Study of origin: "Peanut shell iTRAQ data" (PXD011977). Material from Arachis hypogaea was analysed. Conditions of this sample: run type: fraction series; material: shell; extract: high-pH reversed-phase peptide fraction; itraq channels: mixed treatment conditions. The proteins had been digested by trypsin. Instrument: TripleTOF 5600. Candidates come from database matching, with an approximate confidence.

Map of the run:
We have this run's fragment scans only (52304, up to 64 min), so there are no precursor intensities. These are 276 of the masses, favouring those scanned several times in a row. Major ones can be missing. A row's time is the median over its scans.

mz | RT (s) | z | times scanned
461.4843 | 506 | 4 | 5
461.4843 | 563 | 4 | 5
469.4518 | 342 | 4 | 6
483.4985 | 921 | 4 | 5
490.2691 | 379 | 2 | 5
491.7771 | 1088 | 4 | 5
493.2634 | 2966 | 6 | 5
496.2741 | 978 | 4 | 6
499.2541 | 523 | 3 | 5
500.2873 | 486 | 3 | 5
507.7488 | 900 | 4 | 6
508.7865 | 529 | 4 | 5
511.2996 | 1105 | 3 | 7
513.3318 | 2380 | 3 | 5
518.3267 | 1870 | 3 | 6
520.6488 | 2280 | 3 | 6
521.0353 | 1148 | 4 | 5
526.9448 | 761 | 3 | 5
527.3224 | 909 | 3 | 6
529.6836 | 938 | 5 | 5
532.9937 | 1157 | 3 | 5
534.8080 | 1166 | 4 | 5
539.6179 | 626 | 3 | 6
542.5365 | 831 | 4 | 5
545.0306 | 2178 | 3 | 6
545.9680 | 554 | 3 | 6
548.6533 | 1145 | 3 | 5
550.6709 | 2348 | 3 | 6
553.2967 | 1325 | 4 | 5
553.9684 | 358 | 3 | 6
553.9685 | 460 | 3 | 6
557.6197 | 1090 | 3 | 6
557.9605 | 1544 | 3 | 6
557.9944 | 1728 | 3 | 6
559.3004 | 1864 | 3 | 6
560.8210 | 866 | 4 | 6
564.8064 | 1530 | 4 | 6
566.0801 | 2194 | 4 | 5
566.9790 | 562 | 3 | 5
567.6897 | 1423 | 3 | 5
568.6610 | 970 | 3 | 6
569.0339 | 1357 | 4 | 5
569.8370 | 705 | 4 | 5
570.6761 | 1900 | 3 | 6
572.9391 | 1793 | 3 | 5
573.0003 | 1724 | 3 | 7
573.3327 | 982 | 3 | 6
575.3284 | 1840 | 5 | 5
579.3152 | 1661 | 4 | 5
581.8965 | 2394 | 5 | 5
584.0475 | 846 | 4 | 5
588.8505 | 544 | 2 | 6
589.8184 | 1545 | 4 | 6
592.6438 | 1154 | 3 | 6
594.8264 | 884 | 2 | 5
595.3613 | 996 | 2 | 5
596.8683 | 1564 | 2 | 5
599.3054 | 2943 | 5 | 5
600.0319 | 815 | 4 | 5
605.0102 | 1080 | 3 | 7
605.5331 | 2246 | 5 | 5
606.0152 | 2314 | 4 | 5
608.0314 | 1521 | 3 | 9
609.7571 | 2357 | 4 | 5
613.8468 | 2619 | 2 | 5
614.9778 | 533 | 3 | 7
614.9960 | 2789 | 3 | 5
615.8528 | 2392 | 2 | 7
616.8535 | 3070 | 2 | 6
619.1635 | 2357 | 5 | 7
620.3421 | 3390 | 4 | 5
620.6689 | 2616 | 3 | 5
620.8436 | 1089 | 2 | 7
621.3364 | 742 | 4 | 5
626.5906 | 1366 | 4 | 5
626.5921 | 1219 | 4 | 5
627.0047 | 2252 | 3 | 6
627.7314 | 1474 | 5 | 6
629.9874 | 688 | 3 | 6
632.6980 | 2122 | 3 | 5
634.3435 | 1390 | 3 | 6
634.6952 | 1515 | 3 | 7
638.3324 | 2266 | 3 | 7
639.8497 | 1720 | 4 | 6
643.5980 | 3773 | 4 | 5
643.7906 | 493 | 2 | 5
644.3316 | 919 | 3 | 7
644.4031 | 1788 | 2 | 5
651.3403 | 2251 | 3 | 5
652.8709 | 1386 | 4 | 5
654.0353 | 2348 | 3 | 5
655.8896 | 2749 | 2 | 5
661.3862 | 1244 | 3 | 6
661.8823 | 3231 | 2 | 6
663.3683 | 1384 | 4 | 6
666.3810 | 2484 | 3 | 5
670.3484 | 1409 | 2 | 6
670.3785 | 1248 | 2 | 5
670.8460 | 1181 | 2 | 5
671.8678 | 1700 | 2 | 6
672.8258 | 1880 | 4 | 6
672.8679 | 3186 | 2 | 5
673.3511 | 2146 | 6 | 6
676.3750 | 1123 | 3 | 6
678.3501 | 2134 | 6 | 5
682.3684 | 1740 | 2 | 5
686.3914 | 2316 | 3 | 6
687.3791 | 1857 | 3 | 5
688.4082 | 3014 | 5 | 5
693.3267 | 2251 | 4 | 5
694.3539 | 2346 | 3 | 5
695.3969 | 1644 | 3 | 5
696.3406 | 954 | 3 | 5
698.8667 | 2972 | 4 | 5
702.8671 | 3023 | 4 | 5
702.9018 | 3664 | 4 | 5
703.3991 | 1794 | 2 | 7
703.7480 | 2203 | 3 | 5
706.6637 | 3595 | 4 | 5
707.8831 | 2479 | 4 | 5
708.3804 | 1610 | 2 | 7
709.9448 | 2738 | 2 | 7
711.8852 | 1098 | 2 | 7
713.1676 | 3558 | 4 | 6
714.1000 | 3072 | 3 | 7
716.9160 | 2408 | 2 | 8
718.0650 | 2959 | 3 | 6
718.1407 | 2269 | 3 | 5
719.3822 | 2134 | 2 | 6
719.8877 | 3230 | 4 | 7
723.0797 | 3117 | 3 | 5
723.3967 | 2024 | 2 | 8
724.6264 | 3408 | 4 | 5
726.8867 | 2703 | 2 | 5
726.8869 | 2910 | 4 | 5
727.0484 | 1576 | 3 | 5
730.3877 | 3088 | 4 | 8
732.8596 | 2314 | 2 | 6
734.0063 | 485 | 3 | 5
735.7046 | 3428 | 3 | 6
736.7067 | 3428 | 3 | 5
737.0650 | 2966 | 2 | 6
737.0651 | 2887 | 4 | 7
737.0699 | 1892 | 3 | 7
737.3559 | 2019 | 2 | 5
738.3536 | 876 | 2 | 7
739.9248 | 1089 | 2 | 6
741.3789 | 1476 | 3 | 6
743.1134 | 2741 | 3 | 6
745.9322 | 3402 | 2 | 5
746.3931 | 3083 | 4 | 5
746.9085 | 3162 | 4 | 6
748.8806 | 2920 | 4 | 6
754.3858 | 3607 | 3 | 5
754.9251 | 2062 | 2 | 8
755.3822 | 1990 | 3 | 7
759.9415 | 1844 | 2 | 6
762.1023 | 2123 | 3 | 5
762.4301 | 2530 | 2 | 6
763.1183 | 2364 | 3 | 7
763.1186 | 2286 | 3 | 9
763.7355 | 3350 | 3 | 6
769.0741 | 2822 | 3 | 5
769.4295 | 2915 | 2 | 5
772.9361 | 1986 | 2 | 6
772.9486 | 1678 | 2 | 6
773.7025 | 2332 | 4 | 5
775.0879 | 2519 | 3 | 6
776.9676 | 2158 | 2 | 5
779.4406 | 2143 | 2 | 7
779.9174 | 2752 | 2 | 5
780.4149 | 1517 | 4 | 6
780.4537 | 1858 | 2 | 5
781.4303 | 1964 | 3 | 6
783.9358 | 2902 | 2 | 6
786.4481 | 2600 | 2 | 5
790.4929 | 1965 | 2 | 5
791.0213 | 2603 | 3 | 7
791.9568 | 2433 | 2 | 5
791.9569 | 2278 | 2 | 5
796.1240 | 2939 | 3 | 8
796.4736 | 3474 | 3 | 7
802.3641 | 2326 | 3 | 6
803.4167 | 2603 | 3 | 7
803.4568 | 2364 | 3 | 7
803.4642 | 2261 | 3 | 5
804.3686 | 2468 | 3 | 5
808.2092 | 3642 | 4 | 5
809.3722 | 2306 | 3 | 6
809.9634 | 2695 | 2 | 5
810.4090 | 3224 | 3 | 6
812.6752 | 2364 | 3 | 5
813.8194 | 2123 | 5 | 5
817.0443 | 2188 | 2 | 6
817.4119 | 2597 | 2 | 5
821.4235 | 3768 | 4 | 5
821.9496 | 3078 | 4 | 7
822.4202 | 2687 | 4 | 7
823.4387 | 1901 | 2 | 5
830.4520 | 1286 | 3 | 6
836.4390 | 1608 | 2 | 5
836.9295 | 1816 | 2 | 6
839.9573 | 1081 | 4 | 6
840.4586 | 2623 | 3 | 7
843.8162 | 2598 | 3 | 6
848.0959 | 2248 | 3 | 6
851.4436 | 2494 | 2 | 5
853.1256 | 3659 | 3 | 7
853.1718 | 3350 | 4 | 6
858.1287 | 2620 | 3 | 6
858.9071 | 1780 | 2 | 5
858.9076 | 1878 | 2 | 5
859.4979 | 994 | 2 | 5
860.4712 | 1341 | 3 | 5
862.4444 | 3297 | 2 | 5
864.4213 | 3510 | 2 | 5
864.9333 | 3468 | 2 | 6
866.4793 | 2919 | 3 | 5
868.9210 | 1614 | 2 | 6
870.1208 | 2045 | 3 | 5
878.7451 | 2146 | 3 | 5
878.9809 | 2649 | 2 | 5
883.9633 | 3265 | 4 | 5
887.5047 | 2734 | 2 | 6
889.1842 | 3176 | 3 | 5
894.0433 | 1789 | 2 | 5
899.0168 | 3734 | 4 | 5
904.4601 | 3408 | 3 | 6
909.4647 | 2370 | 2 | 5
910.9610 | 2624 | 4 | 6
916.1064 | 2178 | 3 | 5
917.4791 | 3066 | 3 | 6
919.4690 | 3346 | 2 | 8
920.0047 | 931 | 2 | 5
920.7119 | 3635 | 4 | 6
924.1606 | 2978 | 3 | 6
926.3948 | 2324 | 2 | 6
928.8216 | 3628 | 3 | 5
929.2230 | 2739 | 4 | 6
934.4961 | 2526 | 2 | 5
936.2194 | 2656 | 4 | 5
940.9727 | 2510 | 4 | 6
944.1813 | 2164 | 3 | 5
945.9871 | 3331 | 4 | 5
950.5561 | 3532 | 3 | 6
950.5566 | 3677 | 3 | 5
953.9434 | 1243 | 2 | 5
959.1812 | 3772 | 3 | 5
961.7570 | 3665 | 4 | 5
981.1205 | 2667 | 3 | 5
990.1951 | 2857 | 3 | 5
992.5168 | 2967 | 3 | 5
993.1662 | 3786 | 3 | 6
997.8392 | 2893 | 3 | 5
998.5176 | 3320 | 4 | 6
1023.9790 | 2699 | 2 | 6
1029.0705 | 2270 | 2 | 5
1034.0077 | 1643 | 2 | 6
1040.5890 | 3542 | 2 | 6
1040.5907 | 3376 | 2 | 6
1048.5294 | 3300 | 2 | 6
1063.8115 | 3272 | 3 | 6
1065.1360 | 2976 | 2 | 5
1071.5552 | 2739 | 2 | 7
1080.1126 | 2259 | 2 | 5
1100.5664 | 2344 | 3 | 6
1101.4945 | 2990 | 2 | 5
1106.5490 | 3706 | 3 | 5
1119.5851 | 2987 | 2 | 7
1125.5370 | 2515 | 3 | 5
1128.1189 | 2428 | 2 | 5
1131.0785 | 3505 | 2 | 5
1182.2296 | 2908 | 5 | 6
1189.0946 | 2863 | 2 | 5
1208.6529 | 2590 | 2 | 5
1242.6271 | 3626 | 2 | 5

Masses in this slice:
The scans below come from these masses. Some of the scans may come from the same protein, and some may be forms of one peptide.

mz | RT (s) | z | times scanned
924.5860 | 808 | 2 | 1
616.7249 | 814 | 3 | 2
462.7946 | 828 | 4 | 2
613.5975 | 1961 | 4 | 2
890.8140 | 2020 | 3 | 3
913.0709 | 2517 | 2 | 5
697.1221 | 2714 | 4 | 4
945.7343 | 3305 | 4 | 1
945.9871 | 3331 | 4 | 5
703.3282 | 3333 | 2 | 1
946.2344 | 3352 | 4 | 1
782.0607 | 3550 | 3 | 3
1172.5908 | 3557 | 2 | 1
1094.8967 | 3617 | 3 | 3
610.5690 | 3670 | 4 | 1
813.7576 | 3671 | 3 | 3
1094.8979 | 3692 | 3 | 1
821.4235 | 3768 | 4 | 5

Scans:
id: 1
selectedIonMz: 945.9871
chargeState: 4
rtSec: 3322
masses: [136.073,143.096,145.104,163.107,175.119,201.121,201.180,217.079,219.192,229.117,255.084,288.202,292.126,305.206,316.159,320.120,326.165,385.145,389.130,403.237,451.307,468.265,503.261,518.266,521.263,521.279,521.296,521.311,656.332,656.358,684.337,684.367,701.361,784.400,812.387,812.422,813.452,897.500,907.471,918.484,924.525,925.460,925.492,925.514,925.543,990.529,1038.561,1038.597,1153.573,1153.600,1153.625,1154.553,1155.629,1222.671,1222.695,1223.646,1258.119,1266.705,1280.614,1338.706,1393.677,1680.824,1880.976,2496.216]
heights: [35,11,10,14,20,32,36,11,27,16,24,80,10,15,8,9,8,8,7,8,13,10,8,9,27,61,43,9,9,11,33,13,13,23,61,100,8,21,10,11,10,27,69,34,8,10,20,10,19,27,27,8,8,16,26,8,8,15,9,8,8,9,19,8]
Sequence: [iTRAQ8plex]-TDYQLIDISEDGFVSLLTEN[Deamidated]GNTK[iTRAQ8plex]DDLR [0.90]
Protein: Eukaryotic translation initiation factor 5A (IF5A, J7LMM2)
Ions assigned: 175.119: y(1), 201.121: internal IS, 229.117: internal ID, 288.202: y(2), 389.130: internal SEDG, 403.237: y(3), 518.266: y(4), 521.279: b(2), 656.358: a(3), 684.337: b(3), 784.400: y(11)++, 812.422: b(4), 897.500: a(5), 907.471: b(5)-H2O, 925.492: b(5), 990.529: y(15)++, 1038.561: b(6), 1153.600: b(7), 1222.671: y(8), 1258.119: y(20)++, 1266.705: b(8), 1680.824: b(25)-H2O++, 1880.976: y(14)

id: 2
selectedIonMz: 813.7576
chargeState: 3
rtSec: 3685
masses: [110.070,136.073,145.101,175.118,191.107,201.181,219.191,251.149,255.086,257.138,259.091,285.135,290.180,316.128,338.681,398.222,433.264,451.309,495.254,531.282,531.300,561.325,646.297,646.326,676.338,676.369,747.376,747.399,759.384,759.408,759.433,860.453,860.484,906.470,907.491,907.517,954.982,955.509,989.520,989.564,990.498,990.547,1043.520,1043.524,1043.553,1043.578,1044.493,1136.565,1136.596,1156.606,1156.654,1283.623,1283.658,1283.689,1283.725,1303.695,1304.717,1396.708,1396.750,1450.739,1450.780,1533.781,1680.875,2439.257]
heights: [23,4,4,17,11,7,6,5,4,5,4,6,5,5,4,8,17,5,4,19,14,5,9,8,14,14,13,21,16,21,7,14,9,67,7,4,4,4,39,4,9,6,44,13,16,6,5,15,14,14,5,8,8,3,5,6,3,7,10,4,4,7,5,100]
Sequence: [iTRAQ8plex]-QQDALEFFLHFLDQVER [0.99]
Protein: Ubiquitin carboxyl-terminal hydrolase (Ahy_A08g040170, A0A445BYR5)
Ions assigned: 110.070: Imm-H, 175.118: y(1), 251.149: internal LH, 257.138: y(4)-H2O++, 285.135: internal HF, 398.222: internal FLH, 433.264: b(1), 531.282: y(4), 561.325: b(2), 646.326: y(5), 676.369: b(3), 747.399: b(4), 759.408: y(6), 860.484: b(5), 906.470: y(7), 954.982: b(13)++, 989.520: b(6), 1043.524: y(8), 1136.596: b(7), 1156.606: y(9), 1283.658: b(8), 1303.695: y(10), 1396.750: b(9), 1450.739: y(11), 1533.781: b(10), 1680.875: b(11), 2439.257: precursor

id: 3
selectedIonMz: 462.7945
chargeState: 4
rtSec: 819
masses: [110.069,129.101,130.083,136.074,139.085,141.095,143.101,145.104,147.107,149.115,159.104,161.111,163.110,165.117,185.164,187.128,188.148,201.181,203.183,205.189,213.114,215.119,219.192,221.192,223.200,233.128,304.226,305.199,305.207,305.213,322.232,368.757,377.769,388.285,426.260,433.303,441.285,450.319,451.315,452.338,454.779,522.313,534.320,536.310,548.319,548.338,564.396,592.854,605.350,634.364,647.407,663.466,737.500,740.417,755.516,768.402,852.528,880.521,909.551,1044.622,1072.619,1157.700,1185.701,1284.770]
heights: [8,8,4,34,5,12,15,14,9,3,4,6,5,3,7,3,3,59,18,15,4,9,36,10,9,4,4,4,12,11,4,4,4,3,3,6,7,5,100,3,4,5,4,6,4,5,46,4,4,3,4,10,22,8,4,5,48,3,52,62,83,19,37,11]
Sequence: [iTRAQ8plex]-K[iTRAQ8plex]N[Deamidated]GYIVIK[iTRAQ8plex] [0.99]
Protein: Eukaryotic translation initiation factor 5A (IF5A, J7LMM2)
Ions assigned: 136.074: Imm-Y, 305.213: cleaved tag, 433.303: y(1)-H2O, 451.315: y(1), 564.396: y(2), 663.466: y(3), 737.500: b(1), 852.528: b(2), 909.551: b(3), 1044.622: a(4), 1072.619: b(4), 1157.700: a(5), 1185.701: b(5), 1284.770: b(6)

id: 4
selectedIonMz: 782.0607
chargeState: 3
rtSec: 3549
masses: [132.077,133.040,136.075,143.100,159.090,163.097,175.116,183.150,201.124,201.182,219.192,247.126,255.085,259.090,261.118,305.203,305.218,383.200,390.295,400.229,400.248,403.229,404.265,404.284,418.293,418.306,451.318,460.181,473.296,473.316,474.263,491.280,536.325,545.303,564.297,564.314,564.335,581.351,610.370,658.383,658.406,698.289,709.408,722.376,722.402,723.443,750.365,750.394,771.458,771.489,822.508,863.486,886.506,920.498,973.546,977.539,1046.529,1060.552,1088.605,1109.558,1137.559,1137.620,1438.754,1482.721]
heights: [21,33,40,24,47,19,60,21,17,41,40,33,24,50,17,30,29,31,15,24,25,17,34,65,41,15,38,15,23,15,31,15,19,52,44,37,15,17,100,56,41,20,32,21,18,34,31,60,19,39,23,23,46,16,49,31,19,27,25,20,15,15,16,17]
Sequence: [iTRAQ8plex]-VC[Carbamidomethyl]WIGGC[Carbamidomethyl]FSSDILAAIDR [0.99]
Protein: Subtilisin-like protease SBT1.7 (Ahy_A01g003473, A0A445ETI5)
Ions assigned: 159.090: Imm-W, 175.116: y(1), 403.229: y(3), 404.284: b(1), 474.263: y(4), 536.325: a(2), 545.303: y(5), 564.314: b(2), 658.383: y(6), 722.402: a(3), 750.394: b(3), 771.458: y(7), 863.486: b(4), 886.506: y(8), 920.498: b(5), 973.546: y(9), 1060.552: y(10), 1109.558: a(7), 1137.559: b(7)

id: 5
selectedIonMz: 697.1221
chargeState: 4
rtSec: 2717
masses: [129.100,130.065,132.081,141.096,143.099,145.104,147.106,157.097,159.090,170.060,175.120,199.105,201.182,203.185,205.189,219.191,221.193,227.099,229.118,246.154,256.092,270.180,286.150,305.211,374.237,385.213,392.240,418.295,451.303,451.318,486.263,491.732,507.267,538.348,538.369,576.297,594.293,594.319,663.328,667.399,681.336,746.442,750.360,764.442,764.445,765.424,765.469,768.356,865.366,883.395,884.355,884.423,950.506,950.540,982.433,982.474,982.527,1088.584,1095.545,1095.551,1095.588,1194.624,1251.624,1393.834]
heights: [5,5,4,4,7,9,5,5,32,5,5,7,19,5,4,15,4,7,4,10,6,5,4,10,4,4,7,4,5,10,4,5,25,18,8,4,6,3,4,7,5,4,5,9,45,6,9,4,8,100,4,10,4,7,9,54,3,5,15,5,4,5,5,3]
Sequence: [iTRAQ8plex]-SDSSSDVIVGVLDTGVWPESK[iTRAQ8plex] [0.99]
Protein: Subtilisin-like protease SBT1.7 (Ahy_A01g003473, A0A445ETI5)
Ions assigned: 157.097: internal VG, 159.090: Imm-W, 229.118: internal LD, 270.180: internal IVG, 305.211: cleaved tag, 392.240: b(1), 451.318: y(1), 507.267: b(2), 538.348: y(2), 576.297: b(3)-H2O, 594.293: b(3), 663.328: b(4)-H2O, 667.399: y(3), 681.336: b(4), 746.442: y(4)-H2O, 750.360: b(5)-H2O, 764.445: y(4), 768.356: b(5), 883.395: b(6), 950.540: y(5), 982.474: b(7), 1088.584: y(7)-H2O, 1095.545: b(8), 1194.624: b(9), 1251.624: b(10)

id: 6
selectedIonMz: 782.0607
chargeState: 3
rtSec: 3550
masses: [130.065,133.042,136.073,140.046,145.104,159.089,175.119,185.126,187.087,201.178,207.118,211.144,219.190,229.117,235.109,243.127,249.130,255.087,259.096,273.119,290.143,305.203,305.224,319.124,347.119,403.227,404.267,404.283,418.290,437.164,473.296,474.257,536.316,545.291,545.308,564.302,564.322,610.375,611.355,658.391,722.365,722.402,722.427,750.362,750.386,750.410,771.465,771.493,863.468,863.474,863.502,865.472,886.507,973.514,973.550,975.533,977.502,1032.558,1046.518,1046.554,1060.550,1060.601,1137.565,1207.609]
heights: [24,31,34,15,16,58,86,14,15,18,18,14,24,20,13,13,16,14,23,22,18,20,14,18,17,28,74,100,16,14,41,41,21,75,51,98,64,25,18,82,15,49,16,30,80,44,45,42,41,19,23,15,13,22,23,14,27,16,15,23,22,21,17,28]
The same precursor as scan 4 and at about the same time. Recurring here: scan 4's y(1), y(3), y(4), y(5), y(6), y(7), y(8) and y(10).
Sequence: [iTRAQ8plex]-VC[Carbamidomethyl]WIGGC[Carbamidomethyl]FSSDILAAIDR [0.99]
Protein: Subtilisin-like protease SBT1.7 (Ahy_A01g003473, A0A445ETI5)
Ions assigned: 133.042: Imm-C(cam), 159.089: Imm-W, 175.119: y(1), 185.126: internal LA, 229.117: internal DI, 273.119: y(2)-NH3, 290.143: y(2), 403.227: y(3), 404.283: b(1), 437.164: internal FSSD, 474.257: y(4), 536.316: a(2), 545.308: y(5), 564.302: b(2), 658.391: y(6), 722.402: a(3), 750.386: b(3), 771.465: y(7), 863.474: b(4), 886.507: y(8), 973.514: y(9), 977.502: b(6), 1060.550: y(10), 1137.565: b(7), 1207.609: y(11)

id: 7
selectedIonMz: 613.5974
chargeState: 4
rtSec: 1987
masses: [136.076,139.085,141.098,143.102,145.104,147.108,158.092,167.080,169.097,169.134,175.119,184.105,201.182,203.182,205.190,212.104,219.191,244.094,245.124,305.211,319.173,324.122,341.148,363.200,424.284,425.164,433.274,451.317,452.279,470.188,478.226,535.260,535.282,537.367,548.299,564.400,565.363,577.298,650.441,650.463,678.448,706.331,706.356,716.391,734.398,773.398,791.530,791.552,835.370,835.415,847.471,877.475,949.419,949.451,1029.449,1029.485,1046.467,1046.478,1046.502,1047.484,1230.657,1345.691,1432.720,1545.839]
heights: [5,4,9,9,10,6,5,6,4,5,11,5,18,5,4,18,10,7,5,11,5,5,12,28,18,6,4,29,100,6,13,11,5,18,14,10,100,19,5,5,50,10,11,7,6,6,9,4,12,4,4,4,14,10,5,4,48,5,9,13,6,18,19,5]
Sequence: [iTRAQ8plex]-DDLRLPTDDSLLTQIK[iTRAQ8plex] [0.90]
Protein: Eukaryotic translation initiation factor 5A (IF5A, J7LMM2)
Ions assigned: 305.211: cleaved tag, 451.317: y(1), 535.260: b(2), 564.400: y(2), 773.398: b(11)++, 1230.657: b(8), 1345.691: b(9), 1432.720: b(10)
Probably mixed in: [iTRAQ8plex]-FIILPNEEVDTSR (3+, m/z 613.00): 175.119: y(1), 363.200: y(3), 478.226: y(4), 565.363: b(2), 678.448: b(3), 706.331: y(6), 791.530: b(4), 835.370: y(7), 949.419: y(8), 1046.467: y(9)

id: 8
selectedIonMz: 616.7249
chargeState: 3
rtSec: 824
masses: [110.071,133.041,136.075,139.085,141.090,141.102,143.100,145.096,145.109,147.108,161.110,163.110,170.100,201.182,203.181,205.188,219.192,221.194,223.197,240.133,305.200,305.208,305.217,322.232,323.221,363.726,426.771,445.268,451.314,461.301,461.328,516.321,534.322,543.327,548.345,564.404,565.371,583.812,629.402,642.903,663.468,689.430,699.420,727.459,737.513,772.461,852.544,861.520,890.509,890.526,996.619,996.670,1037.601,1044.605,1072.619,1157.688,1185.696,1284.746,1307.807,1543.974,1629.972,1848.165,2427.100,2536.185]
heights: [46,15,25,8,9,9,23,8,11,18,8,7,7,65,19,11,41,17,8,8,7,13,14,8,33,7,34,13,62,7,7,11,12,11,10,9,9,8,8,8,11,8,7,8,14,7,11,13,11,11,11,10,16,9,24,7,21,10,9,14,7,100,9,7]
The same neutral mass as scan 3, at another charge and at about the same time. Shared peaks include scan 3's b(1), b(2), b(4), b(5), y(1), y(2) and y(3).
Sequence: [iTRAQ8plex]-K[iTRAQ8plex]N[Deamidated]GYIVIK[iTRAQ8plex] [0.99]
Protein: Eukaryotic translation initiation factor 5A (IF5A, J7LMM2)
Ions assigned: 136.075: Imm-Y, 426.771: b(2)++, 451.314: y(1), 564.404: y(2), 642.903: b(6)++, 663.468: y(3), 737.513: b(1), 852.544: b(2), 1072.619: b(4), 1185.696: b(5), 1848.165: precursor

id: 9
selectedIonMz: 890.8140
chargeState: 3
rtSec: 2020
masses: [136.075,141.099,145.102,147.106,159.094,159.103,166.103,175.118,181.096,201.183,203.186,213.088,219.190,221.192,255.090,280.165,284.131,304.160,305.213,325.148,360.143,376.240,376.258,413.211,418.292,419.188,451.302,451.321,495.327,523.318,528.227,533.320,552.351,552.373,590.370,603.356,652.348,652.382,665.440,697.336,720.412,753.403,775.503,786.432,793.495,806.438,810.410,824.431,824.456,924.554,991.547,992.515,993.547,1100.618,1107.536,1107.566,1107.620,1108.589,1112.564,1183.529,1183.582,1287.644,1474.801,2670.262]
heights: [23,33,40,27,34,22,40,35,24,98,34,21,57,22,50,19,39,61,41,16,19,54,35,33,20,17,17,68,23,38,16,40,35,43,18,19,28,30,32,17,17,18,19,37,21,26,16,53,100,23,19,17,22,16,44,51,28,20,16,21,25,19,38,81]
Sequence: [iTRAQ8plex]-AFETAPADPTVDLNMQLTK[iTRAQ8plex] [0.99]
Protein: Ubiquitin carboxyl-terminal hydrolase (Ahy_A08g040170, A0A445BYR5)
Ions assigned: 305.213: cleaved tag, 451.321: y(1), 495.327: a(2), 523.318: b(2), 552.373: y(2), 652.348: b(3), 665.440: y(3), 753.403: b(4), 775.503: y(4)-H2O, 793.495: y(4), 806.438: b(5)-H2O, 824.456: b(5), 924.554: y(5), 1107.566: b(8), 1287.644: b(10)-H2O

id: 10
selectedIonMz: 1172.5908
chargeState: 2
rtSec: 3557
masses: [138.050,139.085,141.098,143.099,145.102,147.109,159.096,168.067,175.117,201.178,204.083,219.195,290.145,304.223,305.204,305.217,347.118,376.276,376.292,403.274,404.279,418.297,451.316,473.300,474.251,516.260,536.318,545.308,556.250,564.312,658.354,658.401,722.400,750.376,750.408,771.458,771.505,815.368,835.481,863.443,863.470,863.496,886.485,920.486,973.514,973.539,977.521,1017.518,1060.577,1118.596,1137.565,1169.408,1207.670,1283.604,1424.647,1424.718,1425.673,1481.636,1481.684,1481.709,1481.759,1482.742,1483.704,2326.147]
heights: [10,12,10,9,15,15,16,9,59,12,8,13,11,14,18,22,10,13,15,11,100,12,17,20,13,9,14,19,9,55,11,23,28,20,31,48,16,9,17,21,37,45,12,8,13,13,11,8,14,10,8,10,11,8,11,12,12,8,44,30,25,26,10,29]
Same neutral mass as scan 4, in a different charge state and at about the same time. Shared peaks include scan 4's b(4), b(5), b(7), y(1), y(5), y(7), y(8) and y(9).
Sequence: [iTRAQ8plex]-VC[Carbamidomethyl]WIGGC[Carbamidomethyl]FSSDILAAIDR [0.99]
Protein: Subtilisin-like protease SBT1.7 (Ahy_A01g003473, A0A445ETI5)
Ions assigned: 175.117: y(1), 290.145: y(2), 347.118: internal C[Carbamidomethyl]W, 376.292: a(1), 404.279: b(1), 536.318: a(2), 545.308: y(5), 564.312: b(2), 658.401: y(6), 722.400: a(3), 771.458: y(7), 835.481: a(4), 863.470: b(4), 886.485: y(8), 920.486: b(5), 973.539: y(9), 977.521: b(6), 1060.577: y(10), 1137.565: b(7), 1481.709: y(14)

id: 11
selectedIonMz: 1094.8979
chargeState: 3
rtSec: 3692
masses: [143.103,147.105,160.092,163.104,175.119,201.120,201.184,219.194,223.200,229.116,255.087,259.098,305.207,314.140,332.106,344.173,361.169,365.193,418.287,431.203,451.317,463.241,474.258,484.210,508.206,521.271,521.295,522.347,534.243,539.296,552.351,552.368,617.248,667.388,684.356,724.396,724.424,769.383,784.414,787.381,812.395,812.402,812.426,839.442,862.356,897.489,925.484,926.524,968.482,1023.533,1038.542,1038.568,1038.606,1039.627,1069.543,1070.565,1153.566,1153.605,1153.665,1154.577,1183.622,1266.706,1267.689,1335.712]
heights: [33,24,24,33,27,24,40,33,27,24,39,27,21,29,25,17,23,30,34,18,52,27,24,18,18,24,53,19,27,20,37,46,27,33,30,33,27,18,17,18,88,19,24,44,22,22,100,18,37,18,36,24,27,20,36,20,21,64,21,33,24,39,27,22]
Compared with scan 1, the neutral mass is about 498.25 Da lighter. Shared peaks include scan 1's b(5), b(6), b(7) and b(8). Moved by the same mass: scan 1's y(8) to 724.424 (y(4) here).
Sequence: [iTRAQ8plex]-TDYQLIDISEDGFVSLLTEN[Deamidated]GN[Deamidated]TK[iTRAQ8plex] [0.99]
Protein: Eukaryotic translation initiation factor 5A (IF5A, J7LMM2)
Ions assigned: 332.106: internal SED, 451.317: y(1), 521.295: b(2), 552.368: y(2), 667.388: y(3), 684.356: b(3), 724.424: y(4), 784.414: a(4), 812.402: b(4), 839.442: y(5), 925.484: b(5), 968.482: y(6), 1038.568: b(6), 1069.543: y(7), 1153.605: b(7), 1266.706: b(8), 1335.712: b(9)-H2O

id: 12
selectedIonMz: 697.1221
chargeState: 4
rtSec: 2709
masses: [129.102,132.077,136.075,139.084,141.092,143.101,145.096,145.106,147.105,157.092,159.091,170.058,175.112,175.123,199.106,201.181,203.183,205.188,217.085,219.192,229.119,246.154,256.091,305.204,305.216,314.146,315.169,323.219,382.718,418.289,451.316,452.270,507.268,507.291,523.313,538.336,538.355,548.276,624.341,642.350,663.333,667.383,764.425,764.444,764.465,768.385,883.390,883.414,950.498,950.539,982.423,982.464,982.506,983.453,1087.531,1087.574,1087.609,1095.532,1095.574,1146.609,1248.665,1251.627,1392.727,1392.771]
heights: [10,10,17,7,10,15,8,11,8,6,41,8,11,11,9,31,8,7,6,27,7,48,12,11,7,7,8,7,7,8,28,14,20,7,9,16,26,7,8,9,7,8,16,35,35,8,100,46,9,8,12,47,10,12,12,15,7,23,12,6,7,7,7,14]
Same precursor as scan 5 and at about the same time. The peaks in common include that scan's b(7), b(8), b(10), y(1), y(2), y(3), y(4) and y(5).
Sequence: [iTRAQ8plex]-SDSSSDVIVGVLDTGVWPESK[iTRAQ8plex] [0.99]
Protein: Subtilisin-like protease SBT1.7 (Ahy_A01g003473, A0A445ETI5)
Ions assigned: 159.091: Imm-W, 382.718: y(4)++, 451.316: y(1), 507.268: b(2), 538.355: y(2), 663.333: b(4)-H2O, 667.383: y(3), 764.444: y(4), 883.390: b(6), 950.539: y(5), 982.464: b(7), 1087.574: y(18)-H2O++, 1095.532: b(8), 1251.627: b(10)

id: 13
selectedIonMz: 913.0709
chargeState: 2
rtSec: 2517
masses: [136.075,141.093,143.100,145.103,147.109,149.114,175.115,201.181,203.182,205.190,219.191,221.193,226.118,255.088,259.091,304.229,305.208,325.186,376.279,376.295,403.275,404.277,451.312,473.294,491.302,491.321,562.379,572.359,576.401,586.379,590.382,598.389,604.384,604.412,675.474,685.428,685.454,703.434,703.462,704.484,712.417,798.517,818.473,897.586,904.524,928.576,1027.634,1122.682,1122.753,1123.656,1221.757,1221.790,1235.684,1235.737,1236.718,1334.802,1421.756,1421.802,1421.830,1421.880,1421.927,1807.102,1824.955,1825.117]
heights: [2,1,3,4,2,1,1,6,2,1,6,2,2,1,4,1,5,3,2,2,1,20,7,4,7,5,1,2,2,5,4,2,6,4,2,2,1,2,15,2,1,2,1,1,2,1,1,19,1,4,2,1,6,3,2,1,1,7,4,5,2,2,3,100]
Sequence: [iTRAQ8plex]-VSIVPQVLSFK[iTRAQ8plex] [0.99]
Protein: Subtilisin-like protease SBT1.7 (Ahy_A01g003473, A0A445ETI5)
Ions assigned: 325.186: internal VPQ, 404.277: b(1), 451.312: y(1), 473.294: b(2)-H2O, 491.321: b(2), 576.401: a(3), 586.379: b(3)-H2O, 598.389: y(2), 675.474: a(4), 685.428: y(3), 685.454: b(4)-H2O, 703.462: b(4), 798.517: y(4), 897.586: y(5), 928.576: b(6), 1027.634: b(7), 1122.682: y(7), 1221.757: y(8), 1421.880: y(10)

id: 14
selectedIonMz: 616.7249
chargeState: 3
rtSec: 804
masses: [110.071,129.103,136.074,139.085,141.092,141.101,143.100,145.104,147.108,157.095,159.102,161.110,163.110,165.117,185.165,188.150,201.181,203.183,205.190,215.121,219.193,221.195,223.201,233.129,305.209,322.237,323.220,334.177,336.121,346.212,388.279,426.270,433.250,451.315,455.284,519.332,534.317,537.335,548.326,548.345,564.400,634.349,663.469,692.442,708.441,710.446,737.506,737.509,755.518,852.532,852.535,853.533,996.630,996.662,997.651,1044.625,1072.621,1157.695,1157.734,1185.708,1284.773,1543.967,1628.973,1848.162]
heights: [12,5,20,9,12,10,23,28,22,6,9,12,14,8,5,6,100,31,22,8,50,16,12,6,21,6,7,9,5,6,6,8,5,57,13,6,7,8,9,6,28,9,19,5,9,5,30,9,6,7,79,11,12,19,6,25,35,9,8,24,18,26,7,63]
The same precursor as scan 8 and at about the same time. The peaks in common include scan 8's b(1), b(2), b(4), b(5), y(1), y(2) and y(3).
Sequence: [iTRAQ8plex]-K[iTRAQ8plex]N[Deamidated]GYIVIK[iTRAQ8plex] [0.99]
Protein: Eukaryotic translation initiation factor 5A (IF5A, J7LMM2)
Ions assigned: 136.074: Imm-Y, 334.177: internal GYI, 451.315: y(1), 455.284: b(3)++, 564.400: y(2), 663.469: y(3), 737.509: b(1), 852.535: b(2), 853.533: b(2) isotope, 996.630: y(6), 1044.625: a(4), 1072.621: b(4), 1185.708: b(5), 1284.773: b(6), 1848.162: precursor

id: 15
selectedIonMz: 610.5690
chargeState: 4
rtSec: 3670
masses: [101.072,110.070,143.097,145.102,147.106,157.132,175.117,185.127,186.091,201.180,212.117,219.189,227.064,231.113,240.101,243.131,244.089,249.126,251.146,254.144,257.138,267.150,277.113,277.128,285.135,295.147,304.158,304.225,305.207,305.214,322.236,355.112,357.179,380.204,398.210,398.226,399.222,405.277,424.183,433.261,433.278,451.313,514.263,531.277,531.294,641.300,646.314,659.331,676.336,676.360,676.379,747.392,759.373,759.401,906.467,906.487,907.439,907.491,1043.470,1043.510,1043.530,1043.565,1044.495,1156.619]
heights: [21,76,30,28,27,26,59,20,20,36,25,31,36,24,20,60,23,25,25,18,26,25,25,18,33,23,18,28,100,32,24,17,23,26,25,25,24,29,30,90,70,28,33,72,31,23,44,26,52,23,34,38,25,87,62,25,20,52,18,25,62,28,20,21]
Same neutral mass as scan 2, in a different charge state and at about the same time. Shared peaks include that scan's b(4), y(1), y(4), y(5), y(6), y(7), y(8) and y(9).
Sequence: [iTRAQ8plex]-QQDALEFFLHFLDQVER [0.99]
Protein: Ubiquitin carboxyl-terminal hydrolase (Ahy_A08g040170, A0A445BYR5)
Ions assigned: 101.072: Imm-Q, 110.070: Imm-H, 175.117: y(1), 257.138: y(4)-H2O++, 304.158: y(2), 305.214: cleaved tag, 357.179: internal LDQ, 380.204: y(6)++, 405.277: a(1), 433.278: b(1), 514.263: y(4)-NH3, 531.294: y(4), 646.314: y(5), 659.331: b(3)-NH3, 676.360: b(3), 747.392: b(4), 759.401: y(6), 906.467: y(7), 1043.530: y(8), 1156.619: y(9)

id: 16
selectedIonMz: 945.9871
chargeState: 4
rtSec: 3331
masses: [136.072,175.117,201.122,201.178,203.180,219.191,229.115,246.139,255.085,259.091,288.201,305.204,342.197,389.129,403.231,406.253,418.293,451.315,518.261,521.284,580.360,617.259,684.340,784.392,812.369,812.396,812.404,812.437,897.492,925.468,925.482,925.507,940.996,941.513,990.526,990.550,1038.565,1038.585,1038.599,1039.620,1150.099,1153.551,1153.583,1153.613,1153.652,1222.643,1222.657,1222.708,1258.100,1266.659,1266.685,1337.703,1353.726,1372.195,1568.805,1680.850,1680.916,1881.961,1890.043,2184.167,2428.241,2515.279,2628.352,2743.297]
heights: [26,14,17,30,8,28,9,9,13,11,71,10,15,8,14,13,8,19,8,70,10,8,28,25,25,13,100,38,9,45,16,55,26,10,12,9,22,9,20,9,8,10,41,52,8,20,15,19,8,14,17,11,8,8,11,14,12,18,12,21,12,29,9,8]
The same precursor as scan 1 and at about the same time. Recurring here: scan 1's b(8), y(1), y(2), y(3), y(4), y(8), y(11)++ and y(15)++.
Sequence: [iTRAQ8plex]-TDYQLIDISEDGFVSLLTEN[Deamidated]GNTK[iTRAQ8plex]DDLR [0.95]
Protein: Eukaryotic translation initiation factor 5A (IF5A, J7LMM2)
Ions assigned: 175.117: y(1), 201.122: internal IS, 288.201: y(2), 389.129: internal SEDG, 403.231: y(3), 406.253: b(1), 518.261: y(4), 521.284: b(2), 684.340: b(3), 784.392: y(11)++, 812.404: b(4), 897.492: y(13)++, 925.482: b(5), 940.996: y(14)++, 990.526: y(15)++, 1038.585: b(6), 1150.099: y(18)++, 1153.613: b(7), 1222.657: y(8), 1266.685: b(8), 1337.703: y(9), 1353.726: b(9), 1372.195: y(22)++, 1680.850: y(12), 2184.167: y(17), 2428.241: y(19), 2515.279: y(20), 2628.352: y(21)

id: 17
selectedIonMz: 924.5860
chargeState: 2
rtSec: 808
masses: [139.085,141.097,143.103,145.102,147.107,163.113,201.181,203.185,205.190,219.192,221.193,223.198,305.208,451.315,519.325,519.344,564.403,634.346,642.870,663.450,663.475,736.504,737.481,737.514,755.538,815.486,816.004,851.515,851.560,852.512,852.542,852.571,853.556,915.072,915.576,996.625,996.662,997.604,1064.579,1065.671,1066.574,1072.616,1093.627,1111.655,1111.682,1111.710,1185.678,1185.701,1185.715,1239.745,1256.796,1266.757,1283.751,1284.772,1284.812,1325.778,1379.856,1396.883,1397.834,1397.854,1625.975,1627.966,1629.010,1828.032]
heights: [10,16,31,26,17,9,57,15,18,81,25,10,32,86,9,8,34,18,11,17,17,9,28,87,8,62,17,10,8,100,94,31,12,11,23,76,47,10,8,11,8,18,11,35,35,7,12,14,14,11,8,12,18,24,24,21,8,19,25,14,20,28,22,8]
Same neutral mass as scan 8, in a different charge state and at about the same time. The peaks in common include scan 8's b(1), b(2), b(4), b(5), y(1), y(2) and y(3).
Sequence: [iTRAQ8plex]-K[iTRAQ8plex]N[Deamidated]GYIVIK[iTRAQ8plex] [0.98]
Protein: Eukaryotic translation initiation factor 5A (IF5A, J7LMM2)
Ions assigned: 451.315: y(1), 564.403: y(2), 663.475: y(3), 737.514: b(1), 852.542: b(2), 915.576: precursor-H2O++, 996.625: y(6), 1072.616: b(4), 1111.655: y(7), 1185.715: b(5), 1266.757: b(6)-H2O, 1284.772: b(6), 1379.856: b(7)-H2O, 1397.854: b(7)

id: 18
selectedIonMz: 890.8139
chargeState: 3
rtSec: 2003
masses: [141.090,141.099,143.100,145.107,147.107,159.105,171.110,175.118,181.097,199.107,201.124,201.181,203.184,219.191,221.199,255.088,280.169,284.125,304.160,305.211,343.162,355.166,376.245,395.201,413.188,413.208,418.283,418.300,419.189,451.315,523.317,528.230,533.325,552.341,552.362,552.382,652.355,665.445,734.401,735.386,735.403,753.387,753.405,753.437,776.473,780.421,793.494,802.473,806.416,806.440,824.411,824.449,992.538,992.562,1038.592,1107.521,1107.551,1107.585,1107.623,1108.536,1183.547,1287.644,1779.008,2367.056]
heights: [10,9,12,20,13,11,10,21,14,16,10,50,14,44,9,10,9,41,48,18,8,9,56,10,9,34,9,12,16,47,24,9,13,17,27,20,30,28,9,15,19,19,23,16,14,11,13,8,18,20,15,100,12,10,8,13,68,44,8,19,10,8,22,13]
Same precursor as scan 9 and at about the same time. Shared peaks include that scan's b(3), b(4), b(5), b(8), y(1), y(2), y(3) and y(4).
Sequence: [iTRAQ8plex]-AFETAPADPTVDLNMQLTK[iTRAQ8plex] [0.99]
Protein: Ubiquitin carboxyl-terminal hydrolase (Ahy_A08g040170, A0A445BYR5)
Ions assigned: 284.125: internal PAD, 305.211: cleaved tag, 343.162: internal DLN, 376.245: b(1), 451.315: y(1), 523.317: b(2), 552.362: y(2), 652.355: b(3), 665.445: y(3), 735.403: b(4)-H2O, 753.405: b(4), 776.473: y(4)-NH3, 793.494: y(4), 806.440: b(5)-H2O, 824.449: b(5), 992.538: b(7), 1038.592: y(6), 1107.551: b(8), 1287.644: b(10)-H2O

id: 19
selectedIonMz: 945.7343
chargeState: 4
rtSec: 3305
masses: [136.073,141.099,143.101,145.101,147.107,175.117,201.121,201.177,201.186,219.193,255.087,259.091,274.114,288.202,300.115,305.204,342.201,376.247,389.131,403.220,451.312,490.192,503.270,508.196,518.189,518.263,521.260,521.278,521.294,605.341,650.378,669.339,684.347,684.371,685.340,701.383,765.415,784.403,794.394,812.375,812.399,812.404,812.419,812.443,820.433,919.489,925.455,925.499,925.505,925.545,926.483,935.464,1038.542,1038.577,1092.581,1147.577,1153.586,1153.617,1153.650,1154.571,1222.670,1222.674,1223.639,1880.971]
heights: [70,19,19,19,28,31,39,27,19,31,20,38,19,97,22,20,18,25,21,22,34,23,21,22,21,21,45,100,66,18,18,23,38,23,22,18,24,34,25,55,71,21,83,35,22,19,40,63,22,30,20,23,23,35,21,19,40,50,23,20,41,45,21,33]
Relative to scan 1, this peptide measures about 1.01 Da lighter. The peaks in common include that scan's b(4), b(5), b(6), b(7), y(1), y(2), y(4) and y(8).
Sequence: [iTRAQ8plex]-TDYQLIDISEDGFVSLLTENGNTK[iTRAQ8plex]DDLR [0.90]
Protein: Eukaryotic translation initiation factor 5A (IF5A, J7LMM2)
Ions assigned: 136.073: Imm-Y, 175.117: y(1), 288.202: y(2), 342.201: internal LID, 389.131: internal SEDG, 503.270: b(2)-H2O, 518.263: y(4), 521.294: b(2), 684.347: b(3), 794.394: b(4)-H2O, 812.404: b(4), 925.499: b(5), 1038.577: b(6), 1153.617: b(7), 1222.670: y(8)

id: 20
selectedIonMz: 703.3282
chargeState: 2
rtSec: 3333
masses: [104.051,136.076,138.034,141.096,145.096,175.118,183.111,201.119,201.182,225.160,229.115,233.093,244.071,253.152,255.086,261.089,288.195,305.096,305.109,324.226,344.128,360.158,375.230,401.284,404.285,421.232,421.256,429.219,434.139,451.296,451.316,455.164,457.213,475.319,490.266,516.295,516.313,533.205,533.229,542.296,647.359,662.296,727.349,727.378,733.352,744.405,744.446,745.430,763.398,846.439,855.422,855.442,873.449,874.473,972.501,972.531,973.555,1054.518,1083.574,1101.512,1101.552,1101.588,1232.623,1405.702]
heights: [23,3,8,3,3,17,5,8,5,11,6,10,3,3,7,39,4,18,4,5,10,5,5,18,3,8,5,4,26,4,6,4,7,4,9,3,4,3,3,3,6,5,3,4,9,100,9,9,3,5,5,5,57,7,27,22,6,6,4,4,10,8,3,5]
Sequence: [Acetyl]-MMEVEPMDLLR [0.99]
Protein: Ubiquitin carboxyl-terminal hydrolase (Ahy_A08g040170, A0A445BYR5)
Ions assigned: 104.051: Imm-M, 175.118: y(1), 229.115: internal EV, 233.093: internal ME-CO, 261.089: internal ME, 305.096: b(2), 344.128: internal PMD, 360.158: internal MEV, 401.284: y(3), 434.139: b(3), 457.213: internal VEPM, 516.313: y(4), 533.205: b(4), 647.359: y(5), 727.378: y(6)-NH3, 744.405: y(6), 855.442: y(7)-H2O, 873.449: y(7), 972.531: y(8), 1101.552: y(9), 1232.623: y(10)

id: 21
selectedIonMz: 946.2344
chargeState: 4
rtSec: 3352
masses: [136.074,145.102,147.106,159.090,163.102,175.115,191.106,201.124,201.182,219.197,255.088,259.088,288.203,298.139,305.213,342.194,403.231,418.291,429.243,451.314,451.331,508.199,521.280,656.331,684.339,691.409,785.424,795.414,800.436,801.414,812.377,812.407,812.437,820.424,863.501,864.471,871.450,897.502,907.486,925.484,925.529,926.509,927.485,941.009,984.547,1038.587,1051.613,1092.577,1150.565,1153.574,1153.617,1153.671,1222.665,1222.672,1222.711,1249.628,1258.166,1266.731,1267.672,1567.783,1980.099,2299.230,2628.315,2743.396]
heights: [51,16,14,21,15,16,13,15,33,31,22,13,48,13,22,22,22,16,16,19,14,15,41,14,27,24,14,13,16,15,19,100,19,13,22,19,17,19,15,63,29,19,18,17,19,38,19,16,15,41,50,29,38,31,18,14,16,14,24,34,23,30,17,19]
Sequence: [iTRAQ8plex]-TDYQLIDISEDGFVSLLTEN[Deamidated]GNTK[iTRAQ8plex]DDLR isolated at M+1 [0.90]
Protein: Eukaryotic translation initiation factor 5A (IF5A, J7LMM2)
Ions assigned: 136.074: Imm-Y, 201.124: internal IS, 288.203: y(2), 305.213: cleaved tag, 403.231: y(3), 521.280: b(2), 684.339: b(3), 812.407: b(4), 897.502: a(5), 907.486: b(5)-H2O, 925.484: b(5), 941.009: y(14)++, 1038.587: b(6), 1051.613: y(6), 1092.577: y(17)++, 1153.617: b(7), 1222.672: y(8), 1249.628: y(20)-NH3++, 1567.783: y(11), 2628.315: y(21), 2743.396: y(22)

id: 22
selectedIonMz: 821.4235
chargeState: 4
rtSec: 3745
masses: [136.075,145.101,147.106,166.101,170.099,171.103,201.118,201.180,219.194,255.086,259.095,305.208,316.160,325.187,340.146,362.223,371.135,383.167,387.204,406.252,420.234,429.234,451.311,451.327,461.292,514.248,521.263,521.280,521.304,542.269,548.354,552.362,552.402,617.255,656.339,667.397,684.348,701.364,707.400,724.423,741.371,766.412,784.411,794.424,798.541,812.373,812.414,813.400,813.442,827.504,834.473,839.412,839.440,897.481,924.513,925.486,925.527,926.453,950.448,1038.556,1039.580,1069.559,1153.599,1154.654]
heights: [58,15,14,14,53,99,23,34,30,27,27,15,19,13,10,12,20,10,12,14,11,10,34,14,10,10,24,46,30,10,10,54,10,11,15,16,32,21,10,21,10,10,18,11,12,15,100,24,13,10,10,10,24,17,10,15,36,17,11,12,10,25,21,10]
Same neutral mass as scan 11, in a different charge state. The peaks in common include that scan's b(4), b(5), b(7), y(1), y(2), y(3), y(4) and y(5).
Sequence: [iTRAQ8plex]-TDYQLIDISEDGFVSLLTEN[Deamidated]GN[Deamidated]TK[iTRAQ8plex] [0.85]
Protein: Eukaryotic translation initiation factor 5A (IF5A, J7LMM2)
Ions assigned: 136.075: Imm-Y, 429.234: internal IDIS, 451.311: y(1), 521.280: b(2), 552.362: y(2), 667.397: y(3), 684.348: b(3), 707.400: y(4)-NH3, 724.423: y(4), 784.411: a(4), 812.414: b(4), 839.440: y(5), 925.486: b(5), 1153.599: b(7)

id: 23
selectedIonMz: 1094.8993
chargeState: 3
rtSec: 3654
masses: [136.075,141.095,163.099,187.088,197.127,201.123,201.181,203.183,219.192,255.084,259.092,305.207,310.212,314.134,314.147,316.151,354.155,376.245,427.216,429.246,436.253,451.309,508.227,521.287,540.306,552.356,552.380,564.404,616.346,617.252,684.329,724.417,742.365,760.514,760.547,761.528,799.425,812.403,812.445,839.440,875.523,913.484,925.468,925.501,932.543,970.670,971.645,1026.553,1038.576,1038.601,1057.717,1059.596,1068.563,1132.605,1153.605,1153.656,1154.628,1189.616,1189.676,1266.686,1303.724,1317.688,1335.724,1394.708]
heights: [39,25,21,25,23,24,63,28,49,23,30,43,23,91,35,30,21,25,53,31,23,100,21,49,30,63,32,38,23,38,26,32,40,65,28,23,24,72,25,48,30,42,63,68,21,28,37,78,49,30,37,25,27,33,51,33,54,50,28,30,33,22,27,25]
Same precursor as scan 11. The peaks in common include scan 11's b(5), b(6), b(7), b(8), y(1), y(2), y(4) and y(5).
Sequence: [iTRAQ8plex]-TDYQLIDISEDGFVSLLTEN[Deamidated]GN[Deamidated]TK[iTRAQ8plex] [0.70] or [iTRAQ8plex]-TDYQLIDISEDGFVSLLTENGN[Deamidated]TK[iTRAQ8plex] isolated at M+1 [0.15]
Protein: Eukaryotic translation initiation factor 5A (IF5A, J7LMM2)
Ions assigned (best match): 136.075: Imm-Y, 316.151: internal DIS, 451.309: y(1), 521.287: b(2), 552.356: y(2), 724.417: y(4), 812.403: b(4), 839.440: y(5), 925.501: b(5), 1038.576: b(6), 1153.605: b(7), 1266.686: b(8), 1335.724: b(9)-H2O

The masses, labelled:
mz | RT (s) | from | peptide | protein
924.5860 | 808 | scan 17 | [iTRAQ8plex]-K[iTRAQ8plex]N[Deamidated]GYIVIK[iTRAQ8plex] | IF5A
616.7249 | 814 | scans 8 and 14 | [iTRAQ8plex]-K[iTRAQ8plex]N[Deamidated]GYIVIK[iTRAQ8plex] | IF5A
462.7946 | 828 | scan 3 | [iTRAQ8plex]-K[iTRAQ8plex]N[Deamidated]GYIVIK[iTRAQ8plex] | IF5A
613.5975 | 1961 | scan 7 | [iTRAQ8plex]-DDLRLPTDDSLLTQIK[iTRAQ8plex] | IF5A
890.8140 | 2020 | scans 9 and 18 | [iTRAQ8plex]-AFETAPADPTVDLNMQLTK[iTRAQ8plex] | Ubiquitin carboxyl-terminal hydrolase (A0A445BYR5)
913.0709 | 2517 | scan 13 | [iTRAQ8plex]-VSIVPQVLSFK[iTRAQ8plex] | Subtilisin-like protease SBT1.7 (A0A445ETI5)
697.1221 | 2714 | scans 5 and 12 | [iTRAQ8plex]-SDSSSDVIVGVLDTGVWPESK[iTRAQ8plex] | Subtilisin-like protease SBT1.7 (A0A445ETI5)
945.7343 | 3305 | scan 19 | [iTRAQ8plex]-TDYQLIDISEDGFVSLLTENGNTK[iTRAQ8plex]DDLR | IF5A
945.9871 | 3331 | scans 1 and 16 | [iTRAQ8plex]-TDYQLIDISEDGFVSLLTEN[Deamidated]GNTK[iTRAQ8plex]DDLR | IF5A
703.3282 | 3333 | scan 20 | [Acetyl]-MMEVEPMDLLR | Ubiquitin carboxyl-terminal hydrolase (A0A445BYR5)
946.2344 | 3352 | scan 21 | [iTRAQ8plex]-TDYQLIDISEDGFVSLLTEN[Deamidated]GNTK[iTRAQ8plex]DDLR isolated at M+1 | IF5A
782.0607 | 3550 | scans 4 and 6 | [iTRAQ8plex]-VC[Carbamidomethyl]WIGGC[Carbamidomethyl]FSSDILAAIDR | Subtilisin-like protease SBT1.7 (A0A445ETI5)
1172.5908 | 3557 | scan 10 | [iTRAQ8plex]-VC[Carbamidomethyl]WIGGC[Carbamidomethyl]FSSDILAAIDR | Subtilisin-like protease SBT1.7 (A0A445ETI5)
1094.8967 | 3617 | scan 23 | [iTRAQ8plex]-TDYQLIDISEDGFVSLLTEN[Deamidated]GN[Deamidated]TK[iTRAQ8plex] (uncertain) | IF5A
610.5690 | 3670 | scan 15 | [iTRAQ8plex]-QQDALEFFLHFLDQVER | Ubiquitin carboxyl-terminal hydrolase (A0A445BYR5)
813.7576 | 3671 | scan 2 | [iTRAQ8plex]-QQDALEFFLHFLDQVER | Ubiquitin carboxyl-terminal hydrolase (A0A445BYR5)
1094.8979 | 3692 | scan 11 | [iTRAQ8plex]-TDYQLIDISEDGFVSLLTEN[Deamidated]GN[Deamidated]TK[iTRAQ8plex] | IF5A
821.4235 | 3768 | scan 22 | [iTRAQ8plex]-TDYQLIDISEDGFVSLLTEN[Deamidated]GN[Deamidated]TK[iTRAQ8plex] | IF5A

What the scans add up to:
- Scans 1, 3, 7, 8, 11, 14, 16, 17, 19, 21, 22 and 23: 4 peptides of Eukaryotic translation initiation factor 5A (IF5A, J7LMM2). These scans cover residues 29-36 and 89-128 of its 160 residues.
- Scans 2, 9, 15, 18 and 20: 3 peptides of Ubiquitin carboxyl-terminal hydrolase (Ahy_A08g040170, A0A445BYR5). These scans cover residues 1-11, 351-369 and 425-441 of its 810 residues.
- Scans 4, 5, 6, 10, 12 and 13: 3 peptides of Subtilisin-like protease SBT1.7 (Ahy_A01g003473, A0A445ETI5). These scans cover residues 126-146, 251-268 and 701-711 of its 755 residues.